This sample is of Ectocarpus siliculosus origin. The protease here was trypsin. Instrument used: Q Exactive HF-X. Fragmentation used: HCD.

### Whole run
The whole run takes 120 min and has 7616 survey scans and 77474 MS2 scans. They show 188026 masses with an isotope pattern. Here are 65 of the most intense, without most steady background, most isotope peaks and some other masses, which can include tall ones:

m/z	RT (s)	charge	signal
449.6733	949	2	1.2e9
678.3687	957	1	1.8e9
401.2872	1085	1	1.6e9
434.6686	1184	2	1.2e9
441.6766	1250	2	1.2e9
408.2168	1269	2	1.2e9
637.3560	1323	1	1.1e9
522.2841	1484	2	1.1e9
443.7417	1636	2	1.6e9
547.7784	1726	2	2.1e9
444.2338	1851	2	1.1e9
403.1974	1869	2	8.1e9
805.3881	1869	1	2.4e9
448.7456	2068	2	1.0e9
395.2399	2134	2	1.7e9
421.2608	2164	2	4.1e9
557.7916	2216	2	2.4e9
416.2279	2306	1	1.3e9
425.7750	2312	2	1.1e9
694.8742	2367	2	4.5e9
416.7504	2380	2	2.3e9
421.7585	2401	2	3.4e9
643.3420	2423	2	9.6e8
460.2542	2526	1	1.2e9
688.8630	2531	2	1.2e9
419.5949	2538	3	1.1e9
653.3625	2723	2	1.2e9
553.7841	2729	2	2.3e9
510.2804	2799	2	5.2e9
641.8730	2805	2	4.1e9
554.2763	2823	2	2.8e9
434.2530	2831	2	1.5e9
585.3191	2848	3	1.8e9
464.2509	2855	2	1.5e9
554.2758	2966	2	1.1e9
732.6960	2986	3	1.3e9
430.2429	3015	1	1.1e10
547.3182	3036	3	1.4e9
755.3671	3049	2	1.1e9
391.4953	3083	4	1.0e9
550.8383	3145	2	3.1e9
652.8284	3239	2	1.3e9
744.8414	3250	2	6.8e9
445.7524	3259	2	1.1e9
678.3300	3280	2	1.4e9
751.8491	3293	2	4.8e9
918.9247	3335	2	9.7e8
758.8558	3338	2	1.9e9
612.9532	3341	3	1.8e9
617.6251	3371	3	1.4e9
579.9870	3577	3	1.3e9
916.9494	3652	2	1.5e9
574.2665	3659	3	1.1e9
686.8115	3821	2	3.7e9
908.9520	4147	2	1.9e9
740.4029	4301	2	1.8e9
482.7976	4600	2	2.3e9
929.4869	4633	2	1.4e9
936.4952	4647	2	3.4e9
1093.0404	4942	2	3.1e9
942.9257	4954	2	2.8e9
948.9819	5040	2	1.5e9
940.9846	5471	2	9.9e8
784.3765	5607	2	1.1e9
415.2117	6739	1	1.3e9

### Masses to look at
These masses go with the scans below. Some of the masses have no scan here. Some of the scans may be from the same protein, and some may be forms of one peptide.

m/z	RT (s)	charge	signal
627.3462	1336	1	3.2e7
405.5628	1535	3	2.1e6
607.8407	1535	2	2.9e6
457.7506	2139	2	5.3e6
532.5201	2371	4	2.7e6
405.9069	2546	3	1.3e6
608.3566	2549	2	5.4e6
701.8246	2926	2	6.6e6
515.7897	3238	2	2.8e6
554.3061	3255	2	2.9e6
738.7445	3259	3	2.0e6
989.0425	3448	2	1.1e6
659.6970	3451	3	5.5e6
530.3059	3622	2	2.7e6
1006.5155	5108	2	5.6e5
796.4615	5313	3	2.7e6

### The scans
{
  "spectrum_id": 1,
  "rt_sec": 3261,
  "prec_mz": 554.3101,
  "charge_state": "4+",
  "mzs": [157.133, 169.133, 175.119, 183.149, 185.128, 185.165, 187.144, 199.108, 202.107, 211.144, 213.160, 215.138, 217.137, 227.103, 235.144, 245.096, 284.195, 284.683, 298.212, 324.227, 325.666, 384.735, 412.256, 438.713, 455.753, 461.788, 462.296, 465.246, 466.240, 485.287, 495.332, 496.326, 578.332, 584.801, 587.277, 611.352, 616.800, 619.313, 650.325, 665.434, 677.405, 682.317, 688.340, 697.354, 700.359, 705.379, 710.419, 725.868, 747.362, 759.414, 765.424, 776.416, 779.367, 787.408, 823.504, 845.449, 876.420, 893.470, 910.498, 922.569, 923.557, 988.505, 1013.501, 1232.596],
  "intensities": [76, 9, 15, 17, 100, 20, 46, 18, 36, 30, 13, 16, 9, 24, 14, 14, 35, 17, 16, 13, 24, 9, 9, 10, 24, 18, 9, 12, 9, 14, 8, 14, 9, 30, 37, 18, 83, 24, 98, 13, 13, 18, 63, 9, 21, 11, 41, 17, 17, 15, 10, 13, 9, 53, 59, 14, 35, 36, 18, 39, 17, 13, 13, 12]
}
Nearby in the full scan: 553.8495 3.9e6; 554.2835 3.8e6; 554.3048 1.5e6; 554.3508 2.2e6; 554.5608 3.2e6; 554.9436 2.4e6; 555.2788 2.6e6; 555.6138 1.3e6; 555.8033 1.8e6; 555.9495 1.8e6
Assignments: 175.119 y1, 765.424 y6, 619.313 y11(2+), 697.354 y13(2+), 725.868 y14(2+), 495.332 b5, 665.434 b7
Candidate peptides:
- GKVPLIGVGGVGTGQEAYDKIR	probable
Probable co-eluting peptide: ALVLVDHLVK, 2+, precursor 553.85. Ions: 185.128 b2, 284.195 b3, 496.326 y4, 611.352 y5, 710.419 y6, 823.504 y7, 922.569 y8

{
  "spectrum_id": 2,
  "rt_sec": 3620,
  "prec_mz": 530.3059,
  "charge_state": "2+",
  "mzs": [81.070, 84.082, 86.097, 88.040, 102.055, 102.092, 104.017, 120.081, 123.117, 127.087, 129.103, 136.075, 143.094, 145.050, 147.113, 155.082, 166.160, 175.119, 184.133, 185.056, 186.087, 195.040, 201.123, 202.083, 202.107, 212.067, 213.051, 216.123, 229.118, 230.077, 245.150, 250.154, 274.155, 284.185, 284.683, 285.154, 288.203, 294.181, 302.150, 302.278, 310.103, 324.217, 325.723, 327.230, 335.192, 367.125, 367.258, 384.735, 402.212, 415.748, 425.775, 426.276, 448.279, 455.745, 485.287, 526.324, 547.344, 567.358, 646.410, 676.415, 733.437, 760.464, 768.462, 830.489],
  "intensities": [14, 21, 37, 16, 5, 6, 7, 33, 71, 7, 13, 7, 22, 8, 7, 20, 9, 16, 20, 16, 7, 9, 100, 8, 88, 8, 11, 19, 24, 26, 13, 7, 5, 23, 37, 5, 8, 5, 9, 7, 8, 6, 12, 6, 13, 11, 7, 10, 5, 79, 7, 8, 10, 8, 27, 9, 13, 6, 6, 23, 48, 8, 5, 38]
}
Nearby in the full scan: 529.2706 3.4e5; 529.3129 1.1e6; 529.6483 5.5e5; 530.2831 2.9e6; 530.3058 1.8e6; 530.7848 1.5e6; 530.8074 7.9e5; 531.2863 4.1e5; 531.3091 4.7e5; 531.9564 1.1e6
Assignments: 147.113 y1, 335.192 y3, 448.279 y4, 547.344 y5, 646.410 y6, 229.118 b2, 129.103 y1-H2O, 88.040 a1, 201.123 a2, 285.154 internal ANV, 84.082 immonium K-NH3, 86.097 immonium L/I
Candidate peptides:
- DIANVVLSTK	confident

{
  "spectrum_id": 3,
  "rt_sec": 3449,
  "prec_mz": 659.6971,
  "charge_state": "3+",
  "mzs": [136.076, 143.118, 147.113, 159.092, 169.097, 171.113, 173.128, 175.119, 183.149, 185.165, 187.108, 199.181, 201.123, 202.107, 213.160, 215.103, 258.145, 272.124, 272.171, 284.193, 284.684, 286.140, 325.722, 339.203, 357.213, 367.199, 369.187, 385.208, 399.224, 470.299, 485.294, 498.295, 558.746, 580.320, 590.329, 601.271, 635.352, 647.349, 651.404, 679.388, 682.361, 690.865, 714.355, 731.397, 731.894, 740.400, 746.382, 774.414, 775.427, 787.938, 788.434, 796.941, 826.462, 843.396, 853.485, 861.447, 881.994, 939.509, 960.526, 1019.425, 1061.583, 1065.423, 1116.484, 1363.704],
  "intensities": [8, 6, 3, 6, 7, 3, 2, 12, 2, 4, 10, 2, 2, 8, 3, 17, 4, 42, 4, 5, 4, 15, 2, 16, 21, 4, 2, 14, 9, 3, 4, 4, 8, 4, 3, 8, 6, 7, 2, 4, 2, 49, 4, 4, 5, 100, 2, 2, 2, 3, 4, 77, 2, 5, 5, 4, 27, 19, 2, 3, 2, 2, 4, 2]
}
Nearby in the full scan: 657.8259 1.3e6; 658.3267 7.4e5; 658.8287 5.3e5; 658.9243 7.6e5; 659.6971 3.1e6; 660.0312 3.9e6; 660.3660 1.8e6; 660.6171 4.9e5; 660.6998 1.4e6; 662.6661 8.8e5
Assignments: 175.119 y1, 635.352 y5, 590.329 y10(2+), 647.349 y11(2+), 690.865 y12(2+), 740.400 y13(2+), 796.941 y14(2+), 853.485 y15(2+), 881.994 y16(2+), 939.509 y17(2+), 215.103 b2, 272.124 b3, 385.208 b4, 498.295 b5, 960.526 y8-NH3, 1061.583 y9-NH3, 1363.704 y12-NH3, 731.397 y13-H2O(2+), 731.894 y13-NH3(2+), 787.938 y14-H2O(2+), 788.434 y14-NH3(2+), 367.199 b4-H2O, 187.108 a2, 357.213 a4, 470.299 a5, 143.118 internal GL-CO, 171.113 internal GL, 173.128 internal TV-CO, 185.165 internal IV-CO, 201.123 internal TV, 213.160 internal IV, 286.140 internal DGL, 399.224 internal DGLI, 136.076 immonium Y
Candidate peptides:
- VDGLIVSNTTVSRPSYLR	confident

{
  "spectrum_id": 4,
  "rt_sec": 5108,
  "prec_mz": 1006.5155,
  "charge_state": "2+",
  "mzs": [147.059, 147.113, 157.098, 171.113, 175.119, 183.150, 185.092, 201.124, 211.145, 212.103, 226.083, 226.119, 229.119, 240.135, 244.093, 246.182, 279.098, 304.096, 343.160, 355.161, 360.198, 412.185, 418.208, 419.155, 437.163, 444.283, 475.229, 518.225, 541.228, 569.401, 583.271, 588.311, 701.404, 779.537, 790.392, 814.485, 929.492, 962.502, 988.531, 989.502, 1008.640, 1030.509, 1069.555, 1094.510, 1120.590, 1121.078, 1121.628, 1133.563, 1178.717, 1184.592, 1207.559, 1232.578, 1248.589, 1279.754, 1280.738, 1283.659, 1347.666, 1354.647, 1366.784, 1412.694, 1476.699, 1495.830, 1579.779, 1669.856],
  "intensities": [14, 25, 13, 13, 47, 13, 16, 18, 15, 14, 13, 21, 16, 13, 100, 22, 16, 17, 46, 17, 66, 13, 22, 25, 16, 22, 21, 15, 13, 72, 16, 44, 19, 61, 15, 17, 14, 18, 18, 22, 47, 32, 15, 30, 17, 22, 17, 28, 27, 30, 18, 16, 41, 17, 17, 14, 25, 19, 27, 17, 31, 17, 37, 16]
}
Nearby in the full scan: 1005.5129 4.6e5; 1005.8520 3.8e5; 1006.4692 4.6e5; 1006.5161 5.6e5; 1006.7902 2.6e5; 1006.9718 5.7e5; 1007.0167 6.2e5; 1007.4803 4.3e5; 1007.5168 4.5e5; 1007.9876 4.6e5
Assignments: 147.113 y1, 246.182 y2, 569.401 y5, 779.537 y7, 1178.717 y11, 1279.754 y12, 1366.784 y13, 1495.830 y14, 1669.856 y15, 244.093 b2, 343.160 b3, 226.083 b2-H2O
Candidate peptides:
- DQVC(pam)ESTGNPMPLPLLVK	probable

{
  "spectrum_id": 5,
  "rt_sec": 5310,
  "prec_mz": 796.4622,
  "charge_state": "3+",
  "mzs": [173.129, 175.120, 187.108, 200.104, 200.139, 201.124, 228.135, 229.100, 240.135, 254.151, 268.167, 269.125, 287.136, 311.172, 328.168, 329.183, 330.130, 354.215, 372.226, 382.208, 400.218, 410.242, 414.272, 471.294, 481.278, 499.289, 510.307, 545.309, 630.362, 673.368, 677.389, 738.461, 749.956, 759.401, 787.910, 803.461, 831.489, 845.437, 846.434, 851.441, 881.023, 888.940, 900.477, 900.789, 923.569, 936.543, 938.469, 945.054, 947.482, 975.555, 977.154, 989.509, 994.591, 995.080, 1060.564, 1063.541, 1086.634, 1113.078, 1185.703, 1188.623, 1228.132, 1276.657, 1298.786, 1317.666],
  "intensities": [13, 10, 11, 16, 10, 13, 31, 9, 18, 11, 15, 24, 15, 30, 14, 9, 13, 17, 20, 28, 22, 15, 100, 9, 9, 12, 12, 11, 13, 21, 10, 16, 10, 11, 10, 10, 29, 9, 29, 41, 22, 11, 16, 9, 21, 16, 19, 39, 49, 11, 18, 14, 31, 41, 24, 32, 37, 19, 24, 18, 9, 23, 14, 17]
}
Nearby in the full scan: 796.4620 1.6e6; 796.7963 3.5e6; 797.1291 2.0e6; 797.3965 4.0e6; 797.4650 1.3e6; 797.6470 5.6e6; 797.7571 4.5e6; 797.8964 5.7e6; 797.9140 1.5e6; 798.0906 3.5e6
Assignments: 414.272 y4, 738.461 y8, 923.569 y10, 1086.634 y11, 1185.703 y12, 1298.786 y13, 749.956 y15(2+), 831.489 y16(2+), 881.023 y17(2+), 945.054 y18(2+), 994.591 y19(2+), 200.104 b3, 287.136 b4, 400.218 b5, 499.289 b6, 936.543 y18-NH3(2+), 269.125 b4-H2O, 382.208 b5-H2O, 481.278 b6-H2O, 372.226 a5, 471.294 a6, 228.135 internal GAV, 254.151 internal VPG, 268.167 internal AVP, 329.183 internal GASL
Candidate peptides:
- AGASLVQVYSLLVYKGPGAVPGIK	confident
Probable co-eluting peptide: ASVDDFPMVVHLVSDEKEQLTSEALEAAR, 4+, precursor 797.39. Ions: 175.120 y1, 630.362 y6, 759.401 y7, 846.434 y8, 947.482 y9, 1060.564 y10, 1188.623 y11, 1317.666 y12

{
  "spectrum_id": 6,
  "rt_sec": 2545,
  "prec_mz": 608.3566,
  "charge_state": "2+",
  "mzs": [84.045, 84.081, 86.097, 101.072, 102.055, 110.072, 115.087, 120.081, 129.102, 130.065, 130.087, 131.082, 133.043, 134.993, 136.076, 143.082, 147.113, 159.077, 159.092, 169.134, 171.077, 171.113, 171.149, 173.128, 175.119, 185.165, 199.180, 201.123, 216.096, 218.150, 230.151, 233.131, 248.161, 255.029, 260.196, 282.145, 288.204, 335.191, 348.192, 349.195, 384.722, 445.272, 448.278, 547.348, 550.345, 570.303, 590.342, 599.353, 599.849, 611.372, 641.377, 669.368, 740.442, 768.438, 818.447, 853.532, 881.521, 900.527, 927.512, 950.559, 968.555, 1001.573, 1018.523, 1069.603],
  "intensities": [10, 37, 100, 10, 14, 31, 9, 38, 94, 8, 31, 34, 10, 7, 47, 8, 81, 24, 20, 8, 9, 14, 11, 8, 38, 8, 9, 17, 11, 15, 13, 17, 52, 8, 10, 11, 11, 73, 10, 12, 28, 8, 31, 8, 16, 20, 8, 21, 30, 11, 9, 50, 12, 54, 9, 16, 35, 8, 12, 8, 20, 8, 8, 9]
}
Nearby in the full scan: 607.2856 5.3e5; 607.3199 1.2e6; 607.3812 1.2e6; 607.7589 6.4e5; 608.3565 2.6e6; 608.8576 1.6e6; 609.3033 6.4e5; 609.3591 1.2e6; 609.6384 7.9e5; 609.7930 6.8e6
Compared with scan 2, the neutral mass is about 156.10 Da heavier. The peaks in common include that scan's y1, y3, y4 and y5.
Assignments: 147.113 y1, 248.161 y2, 335.191 y3, 448.278 y4, 547.348 y5, 570.303 b5, 669.368 b6, 768.438 b7, 384.722 b7(2+), 881.521 b8, 968.555 b9, 1069.603 b10, 129.102 y1-H2O, 130.087 y1-NH3, 230.151 y2-H2O, 641.377 a6, 740.442 a7, 853.532 a8, 599.353 p-H2O(2+), 599.849 p-NH3(2+), 173.128 internal LS-CO, 201.123 internal LS, 84.081 immonium K-NH3, 86.097 immonium L/I
Candidate peptides:
- RDIANVVLSTK	confident

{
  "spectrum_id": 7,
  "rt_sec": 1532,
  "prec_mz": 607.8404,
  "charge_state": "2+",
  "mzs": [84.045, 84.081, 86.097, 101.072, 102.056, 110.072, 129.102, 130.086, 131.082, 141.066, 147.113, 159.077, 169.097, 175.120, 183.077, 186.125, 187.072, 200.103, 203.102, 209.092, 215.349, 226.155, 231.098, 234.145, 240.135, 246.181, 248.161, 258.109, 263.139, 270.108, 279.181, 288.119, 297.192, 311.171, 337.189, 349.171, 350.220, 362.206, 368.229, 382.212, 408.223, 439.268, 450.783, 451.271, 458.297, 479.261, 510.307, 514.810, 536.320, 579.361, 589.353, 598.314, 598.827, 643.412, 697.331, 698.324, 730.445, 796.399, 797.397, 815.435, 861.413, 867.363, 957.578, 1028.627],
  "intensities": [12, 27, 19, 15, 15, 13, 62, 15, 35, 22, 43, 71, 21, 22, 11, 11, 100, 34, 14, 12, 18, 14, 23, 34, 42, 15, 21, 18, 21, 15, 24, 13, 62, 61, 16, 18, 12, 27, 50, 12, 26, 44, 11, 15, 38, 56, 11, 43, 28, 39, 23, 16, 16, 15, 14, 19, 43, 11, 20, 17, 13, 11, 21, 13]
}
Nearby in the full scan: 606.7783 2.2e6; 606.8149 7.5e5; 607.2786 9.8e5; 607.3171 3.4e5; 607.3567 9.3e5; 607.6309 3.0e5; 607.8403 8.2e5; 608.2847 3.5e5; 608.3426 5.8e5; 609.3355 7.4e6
Assignments: 147.113 y1, 248.161 y2, 458.297 y4, 643.412 y6, 730.445 y7, 450.783 y9(2+), 957.578 y10, 514.810 y11(2+), 187.072 b2, 258.109 b3, 129.102 y1-H2O, 130.086 y1-NH3, 159.077 a2, 84.045 immonium E-H2O, 84.081 immonium K-NH3, 86.097 immonium L/I, 102.056 immonium E
Candidate peptides:
- GEAGGLSGKPLTK	confident

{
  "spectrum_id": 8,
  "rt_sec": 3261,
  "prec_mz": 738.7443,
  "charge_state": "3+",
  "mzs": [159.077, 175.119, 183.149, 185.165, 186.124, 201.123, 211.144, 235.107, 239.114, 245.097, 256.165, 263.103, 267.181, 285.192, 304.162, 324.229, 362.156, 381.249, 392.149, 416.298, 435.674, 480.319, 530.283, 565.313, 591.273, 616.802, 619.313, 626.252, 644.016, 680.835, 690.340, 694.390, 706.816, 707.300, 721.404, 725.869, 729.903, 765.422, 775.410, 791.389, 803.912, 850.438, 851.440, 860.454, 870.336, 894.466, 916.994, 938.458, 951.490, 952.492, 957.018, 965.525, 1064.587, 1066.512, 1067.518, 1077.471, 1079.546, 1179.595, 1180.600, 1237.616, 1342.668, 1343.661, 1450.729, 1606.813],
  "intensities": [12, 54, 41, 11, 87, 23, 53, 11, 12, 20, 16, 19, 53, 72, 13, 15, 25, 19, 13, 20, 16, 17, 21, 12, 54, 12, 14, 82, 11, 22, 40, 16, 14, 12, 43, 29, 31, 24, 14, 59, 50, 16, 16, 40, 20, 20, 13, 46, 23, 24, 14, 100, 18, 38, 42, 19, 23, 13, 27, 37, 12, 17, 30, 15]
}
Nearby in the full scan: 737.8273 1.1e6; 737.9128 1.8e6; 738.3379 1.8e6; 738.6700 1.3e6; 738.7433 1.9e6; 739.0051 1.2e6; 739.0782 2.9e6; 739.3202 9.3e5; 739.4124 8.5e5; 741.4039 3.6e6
The same neutral mass as scan 1, in a different charge state and at about the same time. Shared peaks include that scan's y1, y6, y11(2+) and y14(2+).
Assignments: 175.119 y1, 416.298 y3, 694.390 y5, 765.422 y6, 894.466 y7, 1079.546 y9, 1180.600 y10, 1237.616 y11, 619.313 y11(2+), 1450.729 y14, 725.869 y14(2+), 775.410 y15(2+), 1606.813 y16, 803.912 y16(2+), 860.454 y17(2+), 916.994 y18(2+), 965.525 y19(2+), 644.016 y19(3+), 186.124 b2, 285.192 b3, 851.440 y17-H2O(2+), 957.018 y19-NH3(2+), 267.181 b3-H2O, 159.077 internal GT, 183.149 internal PL-CO, 211.144 internal PL, 235.107 internal AY, 324.229 internal PLI, 381.249 internal PLIG, 480.319 internal PLIGV
Candidate peptides:
- GKVPLIGVGGVGTGQEAYDKIR	confident

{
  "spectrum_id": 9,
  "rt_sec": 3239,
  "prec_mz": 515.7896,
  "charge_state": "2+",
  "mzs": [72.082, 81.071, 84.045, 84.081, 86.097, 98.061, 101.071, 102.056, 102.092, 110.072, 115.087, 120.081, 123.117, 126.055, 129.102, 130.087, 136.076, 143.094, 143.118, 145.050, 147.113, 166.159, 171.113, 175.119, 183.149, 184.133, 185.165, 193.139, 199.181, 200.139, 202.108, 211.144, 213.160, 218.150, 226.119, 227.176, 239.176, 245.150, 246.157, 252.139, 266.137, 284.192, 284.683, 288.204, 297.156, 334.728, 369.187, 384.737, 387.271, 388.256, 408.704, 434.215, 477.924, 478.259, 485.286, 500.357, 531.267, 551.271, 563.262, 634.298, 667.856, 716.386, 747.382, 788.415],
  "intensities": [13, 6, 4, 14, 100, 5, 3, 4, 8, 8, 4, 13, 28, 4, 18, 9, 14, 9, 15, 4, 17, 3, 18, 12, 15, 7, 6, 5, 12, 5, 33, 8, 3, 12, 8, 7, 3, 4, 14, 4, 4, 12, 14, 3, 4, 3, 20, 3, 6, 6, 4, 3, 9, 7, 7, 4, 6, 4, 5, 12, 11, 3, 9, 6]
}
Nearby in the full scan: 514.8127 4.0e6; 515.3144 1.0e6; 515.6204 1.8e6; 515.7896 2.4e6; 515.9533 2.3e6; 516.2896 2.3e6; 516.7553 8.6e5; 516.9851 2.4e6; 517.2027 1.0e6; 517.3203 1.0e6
Assignments: 175.119 y1, 246.157 y2, 563.262 y5, 634.298 y6, 747.382 y7, 171.113 b2, 143.118 a2, 72.082 immonium V, 86.097 immonium L/I
Candidate peptides:
- AVILAAMDAR	confident

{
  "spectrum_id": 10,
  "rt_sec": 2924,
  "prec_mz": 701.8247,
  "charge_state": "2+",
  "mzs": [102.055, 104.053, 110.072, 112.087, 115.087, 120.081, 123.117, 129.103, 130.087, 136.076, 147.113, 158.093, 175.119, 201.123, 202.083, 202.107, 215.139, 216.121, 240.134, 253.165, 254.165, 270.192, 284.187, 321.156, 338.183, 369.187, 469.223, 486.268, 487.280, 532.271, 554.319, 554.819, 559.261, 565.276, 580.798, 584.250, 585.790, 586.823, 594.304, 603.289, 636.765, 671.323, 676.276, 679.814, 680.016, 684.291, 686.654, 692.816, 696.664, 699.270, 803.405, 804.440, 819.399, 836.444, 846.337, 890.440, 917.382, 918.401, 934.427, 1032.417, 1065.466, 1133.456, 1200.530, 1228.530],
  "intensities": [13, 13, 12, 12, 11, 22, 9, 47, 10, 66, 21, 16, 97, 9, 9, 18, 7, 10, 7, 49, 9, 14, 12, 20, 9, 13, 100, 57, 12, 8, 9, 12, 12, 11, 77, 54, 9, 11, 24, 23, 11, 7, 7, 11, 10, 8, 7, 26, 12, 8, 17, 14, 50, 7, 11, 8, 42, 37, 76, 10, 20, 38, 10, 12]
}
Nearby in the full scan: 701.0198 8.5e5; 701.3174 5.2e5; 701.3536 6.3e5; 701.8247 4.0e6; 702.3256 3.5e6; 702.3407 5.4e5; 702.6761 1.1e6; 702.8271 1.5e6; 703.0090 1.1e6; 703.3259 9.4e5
Assignments: 175.119 y1, 338.183 y2, 469.223 y3, 584.250 y4, 819.399 b7, 934.427 b8, 1065.466 b9, 1228.530 b10, 158.093 y1-NH3, 321.156 y2-NH3, 1200.530 a10, 692.816 p-H2O(2+), 486.268 internal TIRD, 102.055 immonium E, 104.053 immonium M, 112.087 immonium R-NH3, 136.076 immonium Y
Candidate peptides:
- MSTETIRDMYR	possible

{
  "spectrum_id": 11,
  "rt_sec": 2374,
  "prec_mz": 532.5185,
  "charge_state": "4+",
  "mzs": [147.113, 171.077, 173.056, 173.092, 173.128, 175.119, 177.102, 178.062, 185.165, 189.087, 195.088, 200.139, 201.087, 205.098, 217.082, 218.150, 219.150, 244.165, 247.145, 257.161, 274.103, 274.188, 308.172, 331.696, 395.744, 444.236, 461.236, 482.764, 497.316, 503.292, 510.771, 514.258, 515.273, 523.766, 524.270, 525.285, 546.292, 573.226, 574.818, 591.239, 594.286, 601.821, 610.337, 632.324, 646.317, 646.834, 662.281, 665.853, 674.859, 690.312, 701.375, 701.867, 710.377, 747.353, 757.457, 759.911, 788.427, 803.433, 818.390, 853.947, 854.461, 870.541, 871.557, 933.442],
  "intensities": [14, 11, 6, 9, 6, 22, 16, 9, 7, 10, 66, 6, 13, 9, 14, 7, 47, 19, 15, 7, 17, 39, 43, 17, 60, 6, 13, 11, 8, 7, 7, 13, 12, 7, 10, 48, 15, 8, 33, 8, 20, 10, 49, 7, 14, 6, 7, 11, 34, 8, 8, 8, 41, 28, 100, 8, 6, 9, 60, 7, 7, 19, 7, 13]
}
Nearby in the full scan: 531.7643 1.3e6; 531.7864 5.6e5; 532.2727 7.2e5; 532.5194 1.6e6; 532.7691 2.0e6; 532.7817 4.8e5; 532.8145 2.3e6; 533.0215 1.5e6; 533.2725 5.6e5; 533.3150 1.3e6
Assignments: 147.113 y1, 497.316 y4, 395.744 y6(2+), 525.285 y9(2+), 574.818 y10(2+), 610.337 y11(2+), 674.859 y12(2+), 710.377 y13(2+), 759.911 y14(2+), 803.433 y15(2+), 853.947 y16(2+), 217.082 b2, 274.103 b3, 601.821 y11-NH3(2+), 665.853 y12-H2O(2+), 701.375 y13-H2O(2+), 701.867 y13-NH3(2+), 591.239 b6-H2O, 690.312 b7-H2O, 189.087 a2
Candidate peptides:
- TDGFTSVAEAVGSDHRPPRK	confident

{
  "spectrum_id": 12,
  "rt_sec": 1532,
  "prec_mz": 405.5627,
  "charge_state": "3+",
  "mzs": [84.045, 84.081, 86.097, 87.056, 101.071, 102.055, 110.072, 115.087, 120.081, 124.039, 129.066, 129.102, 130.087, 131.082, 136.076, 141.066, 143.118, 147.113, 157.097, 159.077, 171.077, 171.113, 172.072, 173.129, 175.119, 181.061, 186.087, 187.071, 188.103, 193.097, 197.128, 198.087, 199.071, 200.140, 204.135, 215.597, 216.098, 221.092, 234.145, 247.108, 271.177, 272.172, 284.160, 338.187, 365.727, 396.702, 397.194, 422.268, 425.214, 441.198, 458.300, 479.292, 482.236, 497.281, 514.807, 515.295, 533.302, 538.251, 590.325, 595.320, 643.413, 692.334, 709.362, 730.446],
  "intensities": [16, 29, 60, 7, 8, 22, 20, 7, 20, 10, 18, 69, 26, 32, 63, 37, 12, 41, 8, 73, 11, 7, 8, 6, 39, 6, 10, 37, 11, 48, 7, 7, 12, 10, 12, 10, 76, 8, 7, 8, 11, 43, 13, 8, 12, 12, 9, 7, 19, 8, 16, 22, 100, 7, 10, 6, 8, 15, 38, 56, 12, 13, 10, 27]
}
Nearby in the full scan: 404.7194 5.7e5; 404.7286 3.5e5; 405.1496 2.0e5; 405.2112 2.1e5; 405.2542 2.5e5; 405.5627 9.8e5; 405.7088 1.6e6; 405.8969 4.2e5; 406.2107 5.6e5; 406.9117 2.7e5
Same neutral mass as scan 7, in a different charge state and at about the same time. Recurring here: scan 7's b2, y1, y4, y6, y7 and y11(2+).
Assignments: 147.113 y1, 458.300 y4, 643.413 y6, 730.446 y7, 365.727 y7(2+), 422.268 y8(2+), 479.292 y10(2+), 514.807 y11(2+), 187.071 b2, 129.102 y1-H2O, 130.087 y1-NH3, 159.077 a2, 186.087 internal AGG, 84.045 immonium E-H2O, 84.081 immonium K-NH3, 86.097 immonium L/I, 102.055 immonium E
Candidate peptides:
- GEAGGLSGKPLTK	confident

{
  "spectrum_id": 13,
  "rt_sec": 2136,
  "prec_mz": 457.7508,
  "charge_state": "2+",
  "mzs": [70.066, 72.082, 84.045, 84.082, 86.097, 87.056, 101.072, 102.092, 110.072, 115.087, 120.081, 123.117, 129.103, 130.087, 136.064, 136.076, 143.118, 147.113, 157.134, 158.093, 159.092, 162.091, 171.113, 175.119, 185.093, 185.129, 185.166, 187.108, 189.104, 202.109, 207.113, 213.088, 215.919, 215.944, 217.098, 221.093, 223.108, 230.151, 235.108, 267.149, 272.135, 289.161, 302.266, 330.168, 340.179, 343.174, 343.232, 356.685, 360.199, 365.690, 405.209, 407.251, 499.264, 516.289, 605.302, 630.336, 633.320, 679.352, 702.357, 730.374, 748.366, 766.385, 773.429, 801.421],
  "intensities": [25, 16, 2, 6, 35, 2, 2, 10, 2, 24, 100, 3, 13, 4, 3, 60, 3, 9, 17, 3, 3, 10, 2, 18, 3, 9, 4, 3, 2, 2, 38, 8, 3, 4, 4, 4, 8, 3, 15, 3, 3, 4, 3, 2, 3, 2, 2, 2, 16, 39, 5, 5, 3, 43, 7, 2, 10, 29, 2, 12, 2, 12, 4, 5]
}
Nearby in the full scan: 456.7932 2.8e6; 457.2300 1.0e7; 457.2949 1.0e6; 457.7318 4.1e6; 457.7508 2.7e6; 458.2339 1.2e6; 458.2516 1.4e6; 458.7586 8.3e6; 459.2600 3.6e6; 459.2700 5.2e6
Assignments: 175.119 y1, 405.209 y3, 633.320 y5, 730.374 y6, 365.690 y6(2+), 185.129 b2, 158.093 y1-NH3, 356.685 y6-H2O(2+), 157.134 a2, 330.168 internal DLT, 70.066 immonium P, 84.045 immonium E-H2O, 86.097 immonium L/I
Candidate peptides:
- IAPDLTER	confident
Probable co-eluting peptide: FSYGVANR, 2+, precursor 457.23. Ions: 235.108 b2, 289.161 y2, 360.199 y3, 516.289 y5, 679.352 y6, 766.385 y7

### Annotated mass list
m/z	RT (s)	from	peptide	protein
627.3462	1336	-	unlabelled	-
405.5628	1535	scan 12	GEAGGLSGKPLTK	Dihydroorotate dehydrogenase (quinone), mitochondrial (D8LB11)
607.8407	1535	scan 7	GEAGGLSGKPLTK	Dihydroorotate dehydrogenase (quinone), mitochondrial (D8LB11)
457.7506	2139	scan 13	IAPDLTER	Dihydroorotate dehydrogenase (quinone), mitochondrial (D8LB11)
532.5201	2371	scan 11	TDGFTSVAEAVGSDHRPPRK	Dihydroorotate dehydrogenase (quinone), mitochondrial (D8LB11)
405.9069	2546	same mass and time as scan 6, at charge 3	RDIANVVLSTK	Dihydroorotate dehydrogenase (quinone), mitochondrial (D8LB11)
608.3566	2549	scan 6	RDIANVVLSTK	Dihydroorotate dehydrogenase (quinone), mitochondrial (D8LB11)
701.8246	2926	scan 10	MSTETIRDMYR (only a guess)	Dihydroorotate dehydrogenase (quinone), mitochondrial (D8LB11), if the peptide is right
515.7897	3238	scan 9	AVILAAMDAR	Dihydroorotate dehydrogenase (quinone), mitochondrial (D8LB11)
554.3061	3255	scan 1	GKVPLIGVGGVGTGQEAYDKIR	Dihydroorotate dehydrogenase (quinone), mitochondrial (D8LB11)
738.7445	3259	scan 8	GKVPLIGVGGVGTGQEAYDKIR	Dihydroorotate dehydrogenase (quinone), mitochondrial (D8LB11)
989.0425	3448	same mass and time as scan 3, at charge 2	VDGLIVSNTTVSRPSYLR	Dihydroorotate dehydrogenase (quinone), mitochondrial (D8LB11)
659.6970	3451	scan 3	VDGLIVSNTTVSRPSYLR	Dihydroorotate dehydrogenase (quinone), mitochondrial (D8LB11)
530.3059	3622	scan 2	DIANVVLSTK	Dihydroorotate dehydrogenase (quinone), mitochondrial (D8LB11)
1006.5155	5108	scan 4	DQVC(pam)ESTGNPMPLPLLVK	Dihydroorotate dehydrogenase (quinone), mitochondrial (D8LB11)
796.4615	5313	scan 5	AGASLVQVYSLLVYKGPGAVPGIK	Dihydroorotate dehydrogenase (quinone), mitochondrial (D8LB11)

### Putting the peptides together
- Scans 1, 2, 3, 4, 5, 6, 7, 8, 9, 11, 12 and 13: 10 peptides of Dihydroorotate dehydrogenase (quinone), mitochondrial (Esi_0000_0145, D8LB11). These scans cover residues 289-324, 327-355, 360-372, 387-432 and 441-460 of its 464 residues. Scan 10 may belong here too.